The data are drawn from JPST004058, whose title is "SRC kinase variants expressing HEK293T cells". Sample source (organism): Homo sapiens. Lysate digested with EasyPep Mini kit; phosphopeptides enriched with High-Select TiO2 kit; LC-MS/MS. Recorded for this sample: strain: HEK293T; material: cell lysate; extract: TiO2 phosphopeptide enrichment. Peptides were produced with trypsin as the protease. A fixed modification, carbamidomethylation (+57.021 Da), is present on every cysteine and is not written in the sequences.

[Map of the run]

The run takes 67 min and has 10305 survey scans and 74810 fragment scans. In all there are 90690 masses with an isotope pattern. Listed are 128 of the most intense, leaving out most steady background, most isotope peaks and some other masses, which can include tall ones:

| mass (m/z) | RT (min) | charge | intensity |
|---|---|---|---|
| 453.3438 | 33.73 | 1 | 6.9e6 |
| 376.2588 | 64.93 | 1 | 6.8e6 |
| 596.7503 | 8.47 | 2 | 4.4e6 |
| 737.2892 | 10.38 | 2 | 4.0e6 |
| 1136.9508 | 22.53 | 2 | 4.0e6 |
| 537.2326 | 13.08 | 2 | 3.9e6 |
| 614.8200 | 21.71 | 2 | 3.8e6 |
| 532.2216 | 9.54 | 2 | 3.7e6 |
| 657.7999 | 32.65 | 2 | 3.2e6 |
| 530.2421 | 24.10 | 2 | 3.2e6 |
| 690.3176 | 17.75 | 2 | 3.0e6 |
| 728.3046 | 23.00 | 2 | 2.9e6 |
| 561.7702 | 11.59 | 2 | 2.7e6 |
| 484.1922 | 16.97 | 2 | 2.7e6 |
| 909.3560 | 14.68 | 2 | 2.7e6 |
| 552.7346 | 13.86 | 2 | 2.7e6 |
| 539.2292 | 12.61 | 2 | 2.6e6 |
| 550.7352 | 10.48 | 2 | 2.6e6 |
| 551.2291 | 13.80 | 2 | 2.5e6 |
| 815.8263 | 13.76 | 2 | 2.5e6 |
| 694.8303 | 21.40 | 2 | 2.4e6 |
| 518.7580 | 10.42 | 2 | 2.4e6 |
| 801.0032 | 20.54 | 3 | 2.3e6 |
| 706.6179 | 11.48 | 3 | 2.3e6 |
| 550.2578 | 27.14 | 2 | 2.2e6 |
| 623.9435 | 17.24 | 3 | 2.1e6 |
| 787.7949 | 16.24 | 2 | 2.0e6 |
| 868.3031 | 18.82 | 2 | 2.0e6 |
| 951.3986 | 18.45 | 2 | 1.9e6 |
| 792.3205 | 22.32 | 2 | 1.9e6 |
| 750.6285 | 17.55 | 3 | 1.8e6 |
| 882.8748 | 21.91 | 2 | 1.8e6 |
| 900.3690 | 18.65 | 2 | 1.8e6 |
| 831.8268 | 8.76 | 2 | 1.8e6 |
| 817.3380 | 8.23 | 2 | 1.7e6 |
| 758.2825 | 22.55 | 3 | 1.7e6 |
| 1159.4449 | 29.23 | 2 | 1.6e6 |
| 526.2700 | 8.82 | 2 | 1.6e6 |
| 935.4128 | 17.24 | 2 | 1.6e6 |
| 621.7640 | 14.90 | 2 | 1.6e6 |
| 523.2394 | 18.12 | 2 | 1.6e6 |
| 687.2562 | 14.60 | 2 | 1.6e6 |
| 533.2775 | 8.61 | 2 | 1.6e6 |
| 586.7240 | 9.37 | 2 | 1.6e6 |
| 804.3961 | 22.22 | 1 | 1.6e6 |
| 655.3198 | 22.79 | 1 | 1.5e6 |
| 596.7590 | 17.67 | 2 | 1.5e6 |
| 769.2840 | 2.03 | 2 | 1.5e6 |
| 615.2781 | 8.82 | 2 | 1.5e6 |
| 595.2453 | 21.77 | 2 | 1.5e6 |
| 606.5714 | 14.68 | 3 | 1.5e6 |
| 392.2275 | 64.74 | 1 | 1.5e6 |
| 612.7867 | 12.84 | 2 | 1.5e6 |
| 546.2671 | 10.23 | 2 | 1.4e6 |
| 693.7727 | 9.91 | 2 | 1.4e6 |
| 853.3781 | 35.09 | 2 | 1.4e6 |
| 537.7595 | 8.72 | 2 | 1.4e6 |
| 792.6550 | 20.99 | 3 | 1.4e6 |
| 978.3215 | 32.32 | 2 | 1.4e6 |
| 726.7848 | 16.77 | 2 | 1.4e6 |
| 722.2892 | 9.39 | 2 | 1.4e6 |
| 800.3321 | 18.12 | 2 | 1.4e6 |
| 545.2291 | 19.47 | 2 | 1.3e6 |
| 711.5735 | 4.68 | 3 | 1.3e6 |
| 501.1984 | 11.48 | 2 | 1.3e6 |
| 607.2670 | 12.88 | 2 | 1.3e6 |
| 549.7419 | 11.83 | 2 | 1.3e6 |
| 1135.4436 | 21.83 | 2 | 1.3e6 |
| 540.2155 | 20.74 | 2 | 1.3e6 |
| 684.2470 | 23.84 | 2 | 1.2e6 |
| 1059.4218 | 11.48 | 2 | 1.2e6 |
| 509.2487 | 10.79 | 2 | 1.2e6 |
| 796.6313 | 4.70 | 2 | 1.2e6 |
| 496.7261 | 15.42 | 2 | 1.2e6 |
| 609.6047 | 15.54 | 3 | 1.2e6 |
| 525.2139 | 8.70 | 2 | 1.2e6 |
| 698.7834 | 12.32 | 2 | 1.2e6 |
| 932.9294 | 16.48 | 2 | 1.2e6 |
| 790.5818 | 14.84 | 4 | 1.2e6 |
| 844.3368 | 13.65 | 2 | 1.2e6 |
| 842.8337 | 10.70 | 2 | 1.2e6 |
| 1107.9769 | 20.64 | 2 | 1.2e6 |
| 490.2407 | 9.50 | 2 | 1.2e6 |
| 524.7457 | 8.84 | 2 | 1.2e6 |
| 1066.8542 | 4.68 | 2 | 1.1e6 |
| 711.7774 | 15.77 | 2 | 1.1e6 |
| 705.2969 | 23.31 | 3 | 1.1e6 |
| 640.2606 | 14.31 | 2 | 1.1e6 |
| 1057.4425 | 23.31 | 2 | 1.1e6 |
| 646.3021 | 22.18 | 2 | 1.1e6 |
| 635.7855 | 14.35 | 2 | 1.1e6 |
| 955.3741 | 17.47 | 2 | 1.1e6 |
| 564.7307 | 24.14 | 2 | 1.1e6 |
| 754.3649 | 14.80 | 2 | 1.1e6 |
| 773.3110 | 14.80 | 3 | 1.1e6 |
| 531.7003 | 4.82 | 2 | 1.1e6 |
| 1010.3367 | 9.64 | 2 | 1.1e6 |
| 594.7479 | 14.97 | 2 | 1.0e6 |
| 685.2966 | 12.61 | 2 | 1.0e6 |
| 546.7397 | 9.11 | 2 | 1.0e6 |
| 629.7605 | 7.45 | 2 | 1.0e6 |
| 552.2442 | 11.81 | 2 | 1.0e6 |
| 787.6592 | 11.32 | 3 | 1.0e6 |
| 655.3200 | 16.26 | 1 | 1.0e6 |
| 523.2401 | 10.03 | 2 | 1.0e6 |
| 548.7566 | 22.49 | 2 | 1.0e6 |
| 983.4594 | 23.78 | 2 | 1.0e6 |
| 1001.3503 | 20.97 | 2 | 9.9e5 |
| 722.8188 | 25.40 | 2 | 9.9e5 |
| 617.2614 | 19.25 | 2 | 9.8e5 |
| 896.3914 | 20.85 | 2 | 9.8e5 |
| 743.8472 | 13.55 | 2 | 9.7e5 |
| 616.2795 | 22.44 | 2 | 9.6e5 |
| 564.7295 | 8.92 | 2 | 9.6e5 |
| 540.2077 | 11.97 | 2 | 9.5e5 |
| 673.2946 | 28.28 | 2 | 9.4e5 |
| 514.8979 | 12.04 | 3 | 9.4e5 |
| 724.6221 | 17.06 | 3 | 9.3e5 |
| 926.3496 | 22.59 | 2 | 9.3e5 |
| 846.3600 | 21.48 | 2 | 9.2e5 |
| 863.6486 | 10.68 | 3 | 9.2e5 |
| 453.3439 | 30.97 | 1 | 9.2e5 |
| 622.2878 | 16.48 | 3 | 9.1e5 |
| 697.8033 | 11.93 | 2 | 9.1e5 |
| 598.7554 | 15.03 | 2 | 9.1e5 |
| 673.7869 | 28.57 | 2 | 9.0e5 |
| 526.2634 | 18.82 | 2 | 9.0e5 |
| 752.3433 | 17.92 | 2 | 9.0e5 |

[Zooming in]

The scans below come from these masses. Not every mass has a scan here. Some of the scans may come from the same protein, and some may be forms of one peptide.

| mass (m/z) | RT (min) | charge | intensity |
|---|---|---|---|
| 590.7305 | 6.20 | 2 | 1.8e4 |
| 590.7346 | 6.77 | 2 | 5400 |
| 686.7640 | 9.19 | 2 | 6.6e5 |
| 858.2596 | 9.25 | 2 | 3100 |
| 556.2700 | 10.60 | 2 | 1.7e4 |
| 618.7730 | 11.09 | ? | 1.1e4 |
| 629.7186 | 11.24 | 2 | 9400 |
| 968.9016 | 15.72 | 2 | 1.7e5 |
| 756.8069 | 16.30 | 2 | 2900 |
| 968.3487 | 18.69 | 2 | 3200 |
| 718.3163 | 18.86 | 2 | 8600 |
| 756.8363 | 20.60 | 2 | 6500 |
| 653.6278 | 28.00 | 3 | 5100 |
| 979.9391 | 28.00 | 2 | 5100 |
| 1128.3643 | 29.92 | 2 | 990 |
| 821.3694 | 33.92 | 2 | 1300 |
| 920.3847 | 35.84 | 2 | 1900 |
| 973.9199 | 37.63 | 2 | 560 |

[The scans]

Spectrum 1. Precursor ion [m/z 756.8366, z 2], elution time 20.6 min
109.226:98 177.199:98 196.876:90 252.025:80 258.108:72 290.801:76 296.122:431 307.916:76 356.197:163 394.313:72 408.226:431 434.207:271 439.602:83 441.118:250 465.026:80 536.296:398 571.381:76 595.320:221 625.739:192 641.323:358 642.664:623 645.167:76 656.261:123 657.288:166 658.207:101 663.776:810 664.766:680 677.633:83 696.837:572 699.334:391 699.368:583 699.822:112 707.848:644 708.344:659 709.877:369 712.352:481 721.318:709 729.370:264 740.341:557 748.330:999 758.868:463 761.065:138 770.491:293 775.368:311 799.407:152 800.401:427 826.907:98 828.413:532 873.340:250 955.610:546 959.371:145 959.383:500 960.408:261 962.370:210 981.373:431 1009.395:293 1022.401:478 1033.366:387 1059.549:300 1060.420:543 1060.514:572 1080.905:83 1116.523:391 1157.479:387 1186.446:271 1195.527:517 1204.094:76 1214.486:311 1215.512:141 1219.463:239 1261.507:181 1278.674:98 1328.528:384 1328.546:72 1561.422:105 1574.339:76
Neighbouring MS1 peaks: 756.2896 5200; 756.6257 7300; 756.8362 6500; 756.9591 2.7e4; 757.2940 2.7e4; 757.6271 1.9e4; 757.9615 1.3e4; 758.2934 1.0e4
Interpretation: AINGPTSASGDDIS(ph)K - fair, 75% / AINGPTSAS(ph)GDDISK - speculative, 15% / AINGPTS(ph)ASGDDISK - speculative, 5%
Same sequence; the site is what is uncertain.
Peak identities (best match): 356.197 is b4, 641.323 is b7, 656.261 is y13-NH3++, 664.766 is y13++, 707.848 is parent-H3PO4++, 708.344 is parent-H3PO4++ isotope, 712.352 is b8, 721.318 is y14++, 748.330 is parent-NH3++, 799.407 is b9, 959.371 is y9, 1060.420 is y10, 1116.523 is y12-H3PO4, 1157.479 is y11, 1214.486 is y12, 1328.528 is y13

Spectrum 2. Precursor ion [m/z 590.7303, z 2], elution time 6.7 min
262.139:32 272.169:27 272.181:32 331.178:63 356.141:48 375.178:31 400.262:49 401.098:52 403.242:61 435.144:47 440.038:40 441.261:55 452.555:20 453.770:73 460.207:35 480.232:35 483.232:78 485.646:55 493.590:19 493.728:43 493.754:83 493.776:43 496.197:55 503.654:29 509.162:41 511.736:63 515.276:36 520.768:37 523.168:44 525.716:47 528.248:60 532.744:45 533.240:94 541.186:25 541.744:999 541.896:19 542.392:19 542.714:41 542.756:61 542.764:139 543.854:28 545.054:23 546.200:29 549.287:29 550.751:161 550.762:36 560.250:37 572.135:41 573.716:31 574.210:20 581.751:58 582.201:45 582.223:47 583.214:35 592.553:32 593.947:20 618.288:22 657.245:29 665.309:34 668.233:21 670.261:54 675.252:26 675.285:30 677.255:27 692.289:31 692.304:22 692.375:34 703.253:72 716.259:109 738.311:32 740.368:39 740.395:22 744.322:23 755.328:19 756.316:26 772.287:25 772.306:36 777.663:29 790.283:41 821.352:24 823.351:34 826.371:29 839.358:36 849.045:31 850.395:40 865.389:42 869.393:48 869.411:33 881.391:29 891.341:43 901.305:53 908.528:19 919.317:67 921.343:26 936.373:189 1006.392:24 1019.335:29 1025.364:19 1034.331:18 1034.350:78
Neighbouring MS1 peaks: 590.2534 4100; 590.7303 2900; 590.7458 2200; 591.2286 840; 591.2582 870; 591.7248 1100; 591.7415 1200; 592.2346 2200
Interpretation: RSES(ph)YSEDK - tentative, 50% / RS(ph)ESYSEDK - speculative, 30% / RSESY(ph)SEDK - speculative, 10% / RSESYS(ph)EDK - speculative, 5%
Same sequence; the site is what is uncertain.
Peak identities (best match): 262.139 is y2, 460.207 is y4-H2O, 509.162 is b8-NH3++, 541.744 is parent-H3PO4++, 582.223 is parent-NH3++, 675.252 is a5, 692.304 is b6-H3PO4, 703.253 is b5, 790.283 is b6, 821.352 is b7-H3PO4, 839.358 is y7-H3PO4, 901.305 is b7-H2O, 919.317 is b7, 936.373 is b8-H3PO4, 1034.350 is b8

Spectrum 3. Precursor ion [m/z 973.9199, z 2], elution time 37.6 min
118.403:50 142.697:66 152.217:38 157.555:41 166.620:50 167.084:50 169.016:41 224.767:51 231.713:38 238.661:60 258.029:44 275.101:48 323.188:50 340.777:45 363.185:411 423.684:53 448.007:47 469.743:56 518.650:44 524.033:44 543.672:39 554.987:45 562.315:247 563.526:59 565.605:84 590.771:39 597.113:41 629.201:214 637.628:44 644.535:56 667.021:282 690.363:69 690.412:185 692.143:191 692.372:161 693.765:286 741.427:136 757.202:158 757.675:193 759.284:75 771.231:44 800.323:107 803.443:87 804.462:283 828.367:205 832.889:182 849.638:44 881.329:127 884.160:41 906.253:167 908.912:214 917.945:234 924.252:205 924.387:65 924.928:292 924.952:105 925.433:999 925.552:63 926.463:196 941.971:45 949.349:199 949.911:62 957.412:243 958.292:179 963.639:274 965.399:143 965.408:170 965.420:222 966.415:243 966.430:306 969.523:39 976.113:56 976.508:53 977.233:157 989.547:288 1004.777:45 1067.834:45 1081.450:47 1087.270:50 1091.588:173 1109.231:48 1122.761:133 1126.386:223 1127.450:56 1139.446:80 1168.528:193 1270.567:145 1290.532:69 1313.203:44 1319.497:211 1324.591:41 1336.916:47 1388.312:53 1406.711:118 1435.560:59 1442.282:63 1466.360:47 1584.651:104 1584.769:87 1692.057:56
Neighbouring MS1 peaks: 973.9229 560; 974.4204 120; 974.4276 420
Interpretation: no reliable match

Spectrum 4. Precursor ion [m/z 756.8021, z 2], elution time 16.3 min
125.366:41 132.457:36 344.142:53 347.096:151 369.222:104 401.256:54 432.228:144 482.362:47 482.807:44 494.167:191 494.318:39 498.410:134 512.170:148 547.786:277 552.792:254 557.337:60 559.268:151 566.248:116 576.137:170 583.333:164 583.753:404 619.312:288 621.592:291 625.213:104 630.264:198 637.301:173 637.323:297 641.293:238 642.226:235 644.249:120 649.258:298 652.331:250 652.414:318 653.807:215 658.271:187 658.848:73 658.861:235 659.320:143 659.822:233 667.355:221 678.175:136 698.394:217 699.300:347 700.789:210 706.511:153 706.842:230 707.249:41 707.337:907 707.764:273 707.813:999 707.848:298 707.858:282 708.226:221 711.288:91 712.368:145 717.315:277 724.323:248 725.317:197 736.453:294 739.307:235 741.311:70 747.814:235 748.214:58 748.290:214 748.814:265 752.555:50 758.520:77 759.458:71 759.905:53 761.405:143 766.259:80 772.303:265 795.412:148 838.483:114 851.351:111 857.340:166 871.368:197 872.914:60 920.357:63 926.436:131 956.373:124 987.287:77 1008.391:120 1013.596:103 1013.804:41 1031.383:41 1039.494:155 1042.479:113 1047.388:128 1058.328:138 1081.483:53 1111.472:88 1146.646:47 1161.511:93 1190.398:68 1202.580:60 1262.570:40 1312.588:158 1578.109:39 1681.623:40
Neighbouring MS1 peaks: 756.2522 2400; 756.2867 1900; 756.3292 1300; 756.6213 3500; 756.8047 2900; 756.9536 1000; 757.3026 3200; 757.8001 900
Interpretation: CGETGHVAINCS(ph)K - good, 90%
Peak identities: 347.096 is b3, 583.753 is y10++, 642.226 is b6, 707.813 is parent-H3PO4++, 748.290 is parent-NH3++, 772.303 is y6, 871.368 is y7

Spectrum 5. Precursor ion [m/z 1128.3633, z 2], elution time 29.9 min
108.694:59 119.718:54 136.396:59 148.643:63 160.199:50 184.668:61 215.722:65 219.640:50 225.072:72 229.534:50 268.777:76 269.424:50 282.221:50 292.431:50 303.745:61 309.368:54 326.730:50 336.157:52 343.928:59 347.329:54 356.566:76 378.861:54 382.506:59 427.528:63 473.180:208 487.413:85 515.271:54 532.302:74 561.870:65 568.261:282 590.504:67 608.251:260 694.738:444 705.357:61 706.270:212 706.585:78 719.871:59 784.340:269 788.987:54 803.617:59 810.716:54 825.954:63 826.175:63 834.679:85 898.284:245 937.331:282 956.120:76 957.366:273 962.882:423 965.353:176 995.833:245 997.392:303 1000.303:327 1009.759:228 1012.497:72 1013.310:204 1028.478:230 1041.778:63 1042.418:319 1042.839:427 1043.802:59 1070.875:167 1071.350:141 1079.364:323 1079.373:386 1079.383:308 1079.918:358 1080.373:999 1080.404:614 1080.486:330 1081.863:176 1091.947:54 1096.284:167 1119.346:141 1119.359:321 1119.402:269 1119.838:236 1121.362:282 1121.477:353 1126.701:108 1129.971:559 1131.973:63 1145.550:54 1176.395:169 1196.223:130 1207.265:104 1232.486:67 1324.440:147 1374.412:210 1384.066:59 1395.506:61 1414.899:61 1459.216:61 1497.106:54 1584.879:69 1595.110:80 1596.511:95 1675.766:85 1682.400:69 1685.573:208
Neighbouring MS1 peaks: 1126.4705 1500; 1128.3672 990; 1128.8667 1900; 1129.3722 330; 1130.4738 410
Interpretation: GDNWY(ph)SEDEDT(ph)DTEEYK - speculative, 35% / GDNWYS(ph)EDEDT(ph)DTEEYK - speculative, 30% / GDNWY(ph)SEDEDTDT(ph)EEYK - speculative, 10% / GDNWYS(ph)EDEDTDT(ph)EEYK - speculative, 5%
Same sequence; the site is what is uncertain.
Peak identities (best match): 473.180 is b4, 568.261 is y4, 784.340 is y6, 965.353 is y7, 1079.373 is parent-H3PO4++, 1080.373 is y8, 1119.359 is parent-H2O++, 1119.838 is parent-NH3++, 1324.440 is y10, 1374.412 is b11-H3PO4, 1685.573 is y13-H3PO4

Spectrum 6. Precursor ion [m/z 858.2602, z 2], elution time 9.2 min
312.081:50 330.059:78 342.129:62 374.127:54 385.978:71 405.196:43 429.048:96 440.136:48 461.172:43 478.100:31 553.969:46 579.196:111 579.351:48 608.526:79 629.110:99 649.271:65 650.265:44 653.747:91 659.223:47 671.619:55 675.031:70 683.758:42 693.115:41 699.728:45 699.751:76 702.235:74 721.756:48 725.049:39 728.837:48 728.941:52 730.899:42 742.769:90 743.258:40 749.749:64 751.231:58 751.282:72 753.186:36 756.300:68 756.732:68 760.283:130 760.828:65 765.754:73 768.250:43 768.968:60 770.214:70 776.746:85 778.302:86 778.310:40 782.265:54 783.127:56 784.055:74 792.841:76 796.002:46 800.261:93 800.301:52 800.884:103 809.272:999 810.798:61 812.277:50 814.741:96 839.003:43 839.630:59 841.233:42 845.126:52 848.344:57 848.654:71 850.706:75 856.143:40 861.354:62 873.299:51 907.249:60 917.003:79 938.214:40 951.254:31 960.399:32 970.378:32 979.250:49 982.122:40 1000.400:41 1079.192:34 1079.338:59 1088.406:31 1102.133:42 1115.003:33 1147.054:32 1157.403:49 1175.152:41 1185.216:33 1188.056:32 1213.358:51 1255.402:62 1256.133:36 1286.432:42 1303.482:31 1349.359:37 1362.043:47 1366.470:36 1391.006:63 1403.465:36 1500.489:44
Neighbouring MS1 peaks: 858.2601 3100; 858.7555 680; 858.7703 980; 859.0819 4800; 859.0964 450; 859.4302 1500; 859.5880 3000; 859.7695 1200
Interpretation: SEDES(ph)ET(ph)EDEEEK - good, 95%
Peak identities: 405.196 is y3, 579.196 is y9-H3PO4++, 649.271 is y5, 659.223 is b6-H3PO4, 765.754 is y12-H3PO4++, 778.310 is y6, 809.272 is parent-H3PO4++, 814.741 is y12++, 861.354 is y7-H3PO4, 938.214 is b7, 1157.403 is y9-H3PO4, 1213.358 is b10-H3PO4, 1286.432 is y10-H3PO4

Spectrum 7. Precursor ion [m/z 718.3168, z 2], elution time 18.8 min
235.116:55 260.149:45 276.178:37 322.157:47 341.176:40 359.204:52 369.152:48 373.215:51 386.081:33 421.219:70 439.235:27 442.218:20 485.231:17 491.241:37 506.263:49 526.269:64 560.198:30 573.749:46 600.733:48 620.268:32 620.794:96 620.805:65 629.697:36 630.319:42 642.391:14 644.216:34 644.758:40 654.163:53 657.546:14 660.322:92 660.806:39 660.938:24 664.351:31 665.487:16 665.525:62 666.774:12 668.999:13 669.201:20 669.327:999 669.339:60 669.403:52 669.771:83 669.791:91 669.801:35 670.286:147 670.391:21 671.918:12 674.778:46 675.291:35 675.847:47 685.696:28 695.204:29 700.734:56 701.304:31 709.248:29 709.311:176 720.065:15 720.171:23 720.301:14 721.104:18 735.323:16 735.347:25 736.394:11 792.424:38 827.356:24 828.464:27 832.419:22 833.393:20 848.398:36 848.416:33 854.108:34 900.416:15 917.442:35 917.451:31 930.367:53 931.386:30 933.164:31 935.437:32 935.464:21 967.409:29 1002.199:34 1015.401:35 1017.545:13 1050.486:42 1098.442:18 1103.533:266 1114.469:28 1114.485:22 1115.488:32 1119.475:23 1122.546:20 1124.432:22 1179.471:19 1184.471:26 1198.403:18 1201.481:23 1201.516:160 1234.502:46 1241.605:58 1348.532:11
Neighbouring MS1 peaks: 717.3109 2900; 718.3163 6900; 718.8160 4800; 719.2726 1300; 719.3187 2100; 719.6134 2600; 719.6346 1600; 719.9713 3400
Interpretation: PHSVS(ph)LNDTETR - firm, 99%
Peak identities: 235.116 is b2, 421.219 is b4, 506.263 is y4, 620.794 is y11-H3PO4++, 669.327 is parent-H3PO4++, 669.791 is y11++, 670.286 is y11++ isotope, 701.304 is b6, 709.311 is parent-H2O++, 735.323 is y6, 848.416 is y7, 917.442 is y8-H3PO4, 930.367 is b8, 1015.401 is y8, 1103.533 is y10-H3PO4, 1114.485 is y9, 1184.471 is y10-NH3, 1201.516 is y10

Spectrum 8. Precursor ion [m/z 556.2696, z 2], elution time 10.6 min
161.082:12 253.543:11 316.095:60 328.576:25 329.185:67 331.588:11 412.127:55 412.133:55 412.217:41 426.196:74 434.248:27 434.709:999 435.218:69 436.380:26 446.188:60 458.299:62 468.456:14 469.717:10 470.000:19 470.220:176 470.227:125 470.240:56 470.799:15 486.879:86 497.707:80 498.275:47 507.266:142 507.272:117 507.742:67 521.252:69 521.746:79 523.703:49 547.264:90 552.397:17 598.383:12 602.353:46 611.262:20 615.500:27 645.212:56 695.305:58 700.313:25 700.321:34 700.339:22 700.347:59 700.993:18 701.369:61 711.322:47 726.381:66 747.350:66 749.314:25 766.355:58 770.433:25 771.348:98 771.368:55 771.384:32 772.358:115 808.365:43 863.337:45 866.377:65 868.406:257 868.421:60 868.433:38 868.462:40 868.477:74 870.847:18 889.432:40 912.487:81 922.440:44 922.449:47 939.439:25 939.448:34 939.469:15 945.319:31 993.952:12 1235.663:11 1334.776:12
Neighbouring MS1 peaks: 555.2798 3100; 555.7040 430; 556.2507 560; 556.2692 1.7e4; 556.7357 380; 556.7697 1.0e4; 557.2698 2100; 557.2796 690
Interpretation: ATAPAY(ph)KPGR - good, 90%
Peak identities: 412.127 is int PAY(ph), 412.217 is b5, 426.196 is y7-NH3++, 434.709 is y7++, 470.227 is y8++, 507.272 is parent-H3PO4++, 547.264 is parent-H2O++, 700.321 is y5, 771.348 is y6, 868.406 is y7, 939.448 is y8

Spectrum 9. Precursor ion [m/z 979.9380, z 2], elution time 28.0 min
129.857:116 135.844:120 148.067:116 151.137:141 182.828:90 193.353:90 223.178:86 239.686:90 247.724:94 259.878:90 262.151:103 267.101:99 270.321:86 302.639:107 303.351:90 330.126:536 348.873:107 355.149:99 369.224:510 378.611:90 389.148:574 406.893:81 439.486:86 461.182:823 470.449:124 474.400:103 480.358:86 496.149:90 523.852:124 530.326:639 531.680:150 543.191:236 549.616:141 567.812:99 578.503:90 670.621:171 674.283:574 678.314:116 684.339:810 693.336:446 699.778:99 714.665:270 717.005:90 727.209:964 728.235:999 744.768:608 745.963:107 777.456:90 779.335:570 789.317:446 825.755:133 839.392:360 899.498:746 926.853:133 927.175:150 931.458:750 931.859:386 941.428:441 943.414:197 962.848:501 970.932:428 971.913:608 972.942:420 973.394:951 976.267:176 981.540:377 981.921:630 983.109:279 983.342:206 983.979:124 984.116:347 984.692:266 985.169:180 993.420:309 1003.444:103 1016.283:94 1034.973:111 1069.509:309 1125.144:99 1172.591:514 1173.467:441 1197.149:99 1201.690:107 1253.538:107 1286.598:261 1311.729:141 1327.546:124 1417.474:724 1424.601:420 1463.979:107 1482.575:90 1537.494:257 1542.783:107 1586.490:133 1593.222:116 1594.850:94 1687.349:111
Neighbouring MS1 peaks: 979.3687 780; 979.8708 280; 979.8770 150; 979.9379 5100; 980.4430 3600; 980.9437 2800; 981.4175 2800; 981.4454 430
Interpretation: DCLADVDTKPAY(ph)QNLR - good, 90%
Peak identities: 389.148 is b3, 674.283 is b6, 789.317 is b7, 941.428 is y7, 970.932 is parent-H2O++, 1069.509 is y8

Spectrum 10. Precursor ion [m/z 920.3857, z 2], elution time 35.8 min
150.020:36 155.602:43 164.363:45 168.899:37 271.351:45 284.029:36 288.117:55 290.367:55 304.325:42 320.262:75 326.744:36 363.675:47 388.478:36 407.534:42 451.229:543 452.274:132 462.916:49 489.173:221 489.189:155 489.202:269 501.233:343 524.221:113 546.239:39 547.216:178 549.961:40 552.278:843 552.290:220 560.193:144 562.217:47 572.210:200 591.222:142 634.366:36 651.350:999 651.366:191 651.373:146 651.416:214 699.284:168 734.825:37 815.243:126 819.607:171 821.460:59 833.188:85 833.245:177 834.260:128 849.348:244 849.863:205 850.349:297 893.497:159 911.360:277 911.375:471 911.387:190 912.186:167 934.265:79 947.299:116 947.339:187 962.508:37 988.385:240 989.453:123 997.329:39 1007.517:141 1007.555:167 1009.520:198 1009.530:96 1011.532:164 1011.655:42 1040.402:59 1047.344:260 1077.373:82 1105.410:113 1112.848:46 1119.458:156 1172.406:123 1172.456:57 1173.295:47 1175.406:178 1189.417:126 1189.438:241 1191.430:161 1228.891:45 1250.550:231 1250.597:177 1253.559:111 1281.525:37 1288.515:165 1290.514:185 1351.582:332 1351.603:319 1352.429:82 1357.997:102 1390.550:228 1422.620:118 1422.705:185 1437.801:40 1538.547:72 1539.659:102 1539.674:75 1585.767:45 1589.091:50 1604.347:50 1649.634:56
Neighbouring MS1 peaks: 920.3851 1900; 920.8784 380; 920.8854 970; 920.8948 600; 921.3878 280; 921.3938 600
Interpretation: AACDATY(ph)NEIVTFER - firm, 99%
Peak identities: 288.117 is int DAT, 451.229 is y3, 489.173 is b5, 552.278 is y4, 572.210 is b6-H2O, 651.350 is y5, 815.243 is b7-H2O, 833.245 is b7, 849.348 is y13++, 911.375 is parent-H2O++, 947.299 is b8, 1007.517 is y8, 1172.406 is b10-NH3, 1189.417 is b10, 1250.550 is y9, 1288.515 is b11, 1351.603 is y10, 1422.620 is y11

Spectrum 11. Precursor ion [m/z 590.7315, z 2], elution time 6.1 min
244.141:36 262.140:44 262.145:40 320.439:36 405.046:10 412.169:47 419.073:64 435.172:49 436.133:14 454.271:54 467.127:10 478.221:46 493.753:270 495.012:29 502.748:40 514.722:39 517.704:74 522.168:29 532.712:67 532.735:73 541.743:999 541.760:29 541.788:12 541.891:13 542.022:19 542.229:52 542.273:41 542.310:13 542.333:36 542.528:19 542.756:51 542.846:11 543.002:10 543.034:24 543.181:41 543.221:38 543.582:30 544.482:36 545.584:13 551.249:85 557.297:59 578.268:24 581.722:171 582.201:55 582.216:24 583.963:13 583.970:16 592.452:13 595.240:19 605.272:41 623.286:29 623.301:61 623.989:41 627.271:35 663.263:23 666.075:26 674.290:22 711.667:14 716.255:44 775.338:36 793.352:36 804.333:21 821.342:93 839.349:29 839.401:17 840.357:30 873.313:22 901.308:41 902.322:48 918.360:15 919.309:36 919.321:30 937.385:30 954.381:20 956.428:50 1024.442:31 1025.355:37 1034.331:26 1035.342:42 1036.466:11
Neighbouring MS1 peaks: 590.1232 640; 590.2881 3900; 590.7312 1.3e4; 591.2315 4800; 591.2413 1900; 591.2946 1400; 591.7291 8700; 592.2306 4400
Interpretation: RSES(ph)YSEDK - fair, 80% / RS(ph)ESYSEDK - speculative, 5% / RSESYS(ph)EDK - speculative, 5%
Same sequence; the site is what is uncertain.
Peak identities (best match): 244.141 is b2, 262.140 is y2, 522.168 is b4-H2O, 541.743 is parent-H3PO4++, 581.722 is parent-H2O++, 582.216 is parent-NH3++, 605.272 is b5-H3PO4, 821.342 is b7-H3PO4, 839.349 is y7-H3PO4, 840.357 is y7-H3PO4 isotope, 901.308 is b7-H2O, 919.309 is y7-H2O, 919.321 is b7

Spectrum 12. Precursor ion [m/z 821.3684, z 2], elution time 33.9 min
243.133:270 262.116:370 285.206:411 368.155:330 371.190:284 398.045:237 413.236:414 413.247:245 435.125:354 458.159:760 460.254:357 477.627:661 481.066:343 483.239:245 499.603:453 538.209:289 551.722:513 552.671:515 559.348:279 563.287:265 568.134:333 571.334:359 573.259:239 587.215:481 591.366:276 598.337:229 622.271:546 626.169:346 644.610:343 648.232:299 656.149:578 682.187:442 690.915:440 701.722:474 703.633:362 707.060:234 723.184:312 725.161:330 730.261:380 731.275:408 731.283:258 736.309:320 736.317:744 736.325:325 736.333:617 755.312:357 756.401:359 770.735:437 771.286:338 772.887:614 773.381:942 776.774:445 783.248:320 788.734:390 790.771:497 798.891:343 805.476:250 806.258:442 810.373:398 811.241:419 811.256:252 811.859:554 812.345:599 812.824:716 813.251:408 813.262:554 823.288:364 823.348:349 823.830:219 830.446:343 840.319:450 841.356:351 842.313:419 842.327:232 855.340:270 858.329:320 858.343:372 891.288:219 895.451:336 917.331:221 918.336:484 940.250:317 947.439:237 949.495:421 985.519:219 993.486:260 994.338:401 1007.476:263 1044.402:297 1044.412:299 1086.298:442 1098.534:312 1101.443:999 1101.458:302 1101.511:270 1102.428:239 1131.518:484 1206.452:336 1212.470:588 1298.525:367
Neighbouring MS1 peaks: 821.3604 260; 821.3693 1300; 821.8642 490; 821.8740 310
Interpretation: GILEQGWQADS(ph)TTR - tentative, 60% / GILEQGWQADST(ph)TR - speculative, 20% / GILEQGWQADSTT(ph)R - speculative, 10%
Same sequence; the site is what is uncertain.
Peak identities (best match): 413.236 is b4, 736.317 is y12++, 840.319 is y7-H2O, 858.329 is y7, 1044.412 is y8, 1098.534 is b10, 1101.443 is y9, 1131.518 is y10-H3PO4, 1212.470 is y10-NH3

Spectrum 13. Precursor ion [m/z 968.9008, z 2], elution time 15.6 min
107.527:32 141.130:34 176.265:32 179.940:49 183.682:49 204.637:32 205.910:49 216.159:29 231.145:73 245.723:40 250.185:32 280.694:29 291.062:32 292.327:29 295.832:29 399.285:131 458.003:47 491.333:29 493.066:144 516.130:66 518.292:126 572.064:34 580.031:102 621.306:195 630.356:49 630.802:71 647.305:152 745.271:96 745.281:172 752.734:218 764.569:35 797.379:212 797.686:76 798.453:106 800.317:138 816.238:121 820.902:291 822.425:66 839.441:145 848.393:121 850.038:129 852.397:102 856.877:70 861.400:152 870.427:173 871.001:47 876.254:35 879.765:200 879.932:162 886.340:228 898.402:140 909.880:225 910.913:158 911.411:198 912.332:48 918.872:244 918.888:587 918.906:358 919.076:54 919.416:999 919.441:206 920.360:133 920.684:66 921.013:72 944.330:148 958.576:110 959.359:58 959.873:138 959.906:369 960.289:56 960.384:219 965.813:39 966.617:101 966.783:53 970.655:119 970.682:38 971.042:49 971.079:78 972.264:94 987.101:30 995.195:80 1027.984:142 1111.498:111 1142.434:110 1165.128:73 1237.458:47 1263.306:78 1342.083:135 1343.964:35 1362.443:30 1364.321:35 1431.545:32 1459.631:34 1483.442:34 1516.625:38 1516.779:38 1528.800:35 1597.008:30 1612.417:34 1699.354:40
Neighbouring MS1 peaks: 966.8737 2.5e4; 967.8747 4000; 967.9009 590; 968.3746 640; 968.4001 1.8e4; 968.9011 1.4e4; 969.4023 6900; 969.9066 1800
Interpretation: unknown

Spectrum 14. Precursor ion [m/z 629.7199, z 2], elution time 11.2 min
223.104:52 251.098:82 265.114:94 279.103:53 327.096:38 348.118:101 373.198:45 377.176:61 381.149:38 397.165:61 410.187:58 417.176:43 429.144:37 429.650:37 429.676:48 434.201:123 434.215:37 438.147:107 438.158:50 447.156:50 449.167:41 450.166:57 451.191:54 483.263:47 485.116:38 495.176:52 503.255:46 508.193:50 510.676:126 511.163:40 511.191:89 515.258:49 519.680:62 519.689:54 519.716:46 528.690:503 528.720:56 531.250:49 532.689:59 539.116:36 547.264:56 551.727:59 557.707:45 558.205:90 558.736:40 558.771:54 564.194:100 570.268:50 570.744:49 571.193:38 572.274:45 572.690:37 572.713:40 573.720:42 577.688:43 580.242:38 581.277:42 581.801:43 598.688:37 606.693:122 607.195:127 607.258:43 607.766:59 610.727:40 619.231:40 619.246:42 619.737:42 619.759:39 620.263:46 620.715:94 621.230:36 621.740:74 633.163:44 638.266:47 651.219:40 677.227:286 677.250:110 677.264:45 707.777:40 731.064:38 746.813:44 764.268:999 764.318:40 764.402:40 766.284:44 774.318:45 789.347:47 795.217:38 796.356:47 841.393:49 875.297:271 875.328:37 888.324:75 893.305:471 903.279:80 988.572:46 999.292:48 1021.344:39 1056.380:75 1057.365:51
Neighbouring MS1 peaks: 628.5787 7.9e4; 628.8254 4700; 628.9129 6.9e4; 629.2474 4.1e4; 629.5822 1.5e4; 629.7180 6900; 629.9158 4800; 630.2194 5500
Interpretation: no reliable match

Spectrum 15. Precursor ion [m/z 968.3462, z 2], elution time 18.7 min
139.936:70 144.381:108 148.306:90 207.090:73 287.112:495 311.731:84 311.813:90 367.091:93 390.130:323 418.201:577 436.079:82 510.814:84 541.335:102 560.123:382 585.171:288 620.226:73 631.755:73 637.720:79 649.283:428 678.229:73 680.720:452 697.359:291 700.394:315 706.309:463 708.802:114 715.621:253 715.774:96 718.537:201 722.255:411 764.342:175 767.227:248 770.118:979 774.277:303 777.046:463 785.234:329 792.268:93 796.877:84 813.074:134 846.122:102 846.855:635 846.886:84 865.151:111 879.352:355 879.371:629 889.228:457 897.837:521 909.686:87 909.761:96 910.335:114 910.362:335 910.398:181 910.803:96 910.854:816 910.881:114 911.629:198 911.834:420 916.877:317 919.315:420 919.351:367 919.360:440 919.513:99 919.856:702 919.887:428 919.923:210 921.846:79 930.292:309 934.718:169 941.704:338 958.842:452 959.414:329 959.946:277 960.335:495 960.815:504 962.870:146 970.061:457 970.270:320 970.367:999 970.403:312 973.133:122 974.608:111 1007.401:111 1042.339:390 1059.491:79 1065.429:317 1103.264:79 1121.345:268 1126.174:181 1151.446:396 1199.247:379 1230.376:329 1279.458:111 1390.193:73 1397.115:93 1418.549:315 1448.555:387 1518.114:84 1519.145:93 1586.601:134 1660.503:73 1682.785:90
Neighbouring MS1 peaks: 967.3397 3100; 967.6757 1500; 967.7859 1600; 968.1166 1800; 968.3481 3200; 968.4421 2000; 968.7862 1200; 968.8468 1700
Interpretation: DGTDT(ph)SQSGEDGGCWQR - tentative, 45% / DGTDTS(ph)QSGEDGGCWQR - speculative, 25% / DGT(ph)DTSQSGEDGGCWQR - speculative, 20%
Same sequence; the site is what is uncertain.
Peak identities (best match): 631.755 is y11-NH3++, 649.283 is y4, 706.309 is y5, 767.227 is b7-H2O, 774.277 is y13++, 785.234 is b7, 919.360 is parent-H3PO4++, 919.856 is parent-H3PO4++ isotope, 1007.401 is y8, 1151.446 is y10, 1230.376 is b12

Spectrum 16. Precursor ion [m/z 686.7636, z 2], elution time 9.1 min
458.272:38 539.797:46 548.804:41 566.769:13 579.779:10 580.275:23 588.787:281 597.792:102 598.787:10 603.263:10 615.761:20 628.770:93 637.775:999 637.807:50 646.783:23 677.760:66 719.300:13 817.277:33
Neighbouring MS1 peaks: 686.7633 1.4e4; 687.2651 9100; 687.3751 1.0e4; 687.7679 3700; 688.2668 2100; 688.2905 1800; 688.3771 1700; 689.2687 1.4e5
Interpretation: unassigned

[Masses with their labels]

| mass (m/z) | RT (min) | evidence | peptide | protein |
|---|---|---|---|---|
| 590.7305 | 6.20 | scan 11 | RSES(ph)YSEDK (site uncertain) | BOD1L1 |
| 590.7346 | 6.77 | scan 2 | RSES(ph)YSEDK (site uncertain) | BOD1L1 |
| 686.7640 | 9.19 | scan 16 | unknown | - |
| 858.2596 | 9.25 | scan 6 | SEDES(ph)ET(ph)EDEEEK | MCM3 |
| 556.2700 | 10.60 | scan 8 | ATAPAY(ph)KPGR | BOD1L1 |
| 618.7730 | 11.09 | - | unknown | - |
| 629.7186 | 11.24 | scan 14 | unknown | - |
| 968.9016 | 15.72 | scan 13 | unknown | - |
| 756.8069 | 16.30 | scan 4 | CGETGHVAINCS(ph)K | CNBP |
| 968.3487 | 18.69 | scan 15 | DGTDT(ph)SQSGEDGGCWQR (site uncertain) | BRD7 |
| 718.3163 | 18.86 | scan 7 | PHSVS(ph)LNDTETR | VAPA |
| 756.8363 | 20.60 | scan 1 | AINGPTSASGDDIS(ph)K (site uncertain) | FXR1 |
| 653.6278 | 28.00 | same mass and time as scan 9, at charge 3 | DCLADVDTKPAY(ph)QNLR | BOD1L1 (or a close relative) |
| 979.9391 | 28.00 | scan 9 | DCLADVDTKPAY(ph)QNLR | BOD1L1 (or a close relative) |
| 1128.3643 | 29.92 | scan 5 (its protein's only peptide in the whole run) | GDNWY(ph)SEDEDT(ph)DTEEYK (site uncertain) | RIC8B (rests on one peptide) |
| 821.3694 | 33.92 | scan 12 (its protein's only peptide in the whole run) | GILEQGWQADS(ph)TTR (site uncertain) | COPS8 (rests on one peptide) |
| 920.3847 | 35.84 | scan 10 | AACDATY(ph)NEIVTFER | FXR1 |
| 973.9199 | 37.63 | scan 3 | unknown | - |

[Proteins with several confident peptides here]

- Scans 1 and 10: 2 peptides of RNA-binding protein FXR1 (FXR1, P51114). These scans cover residues 97-111 and 579-593 of its 621 residues.
- Scans 2, 8, 9 and 11: 3 peptides of Biorientation of chromosomes in cell division protein 1-like 1 (BOD1L1, Q8NFC6). These scans cover residues 73-88, 867-875 and 1176-1185 of its 3051 residues. 1 of the peptides could also come from a close relative.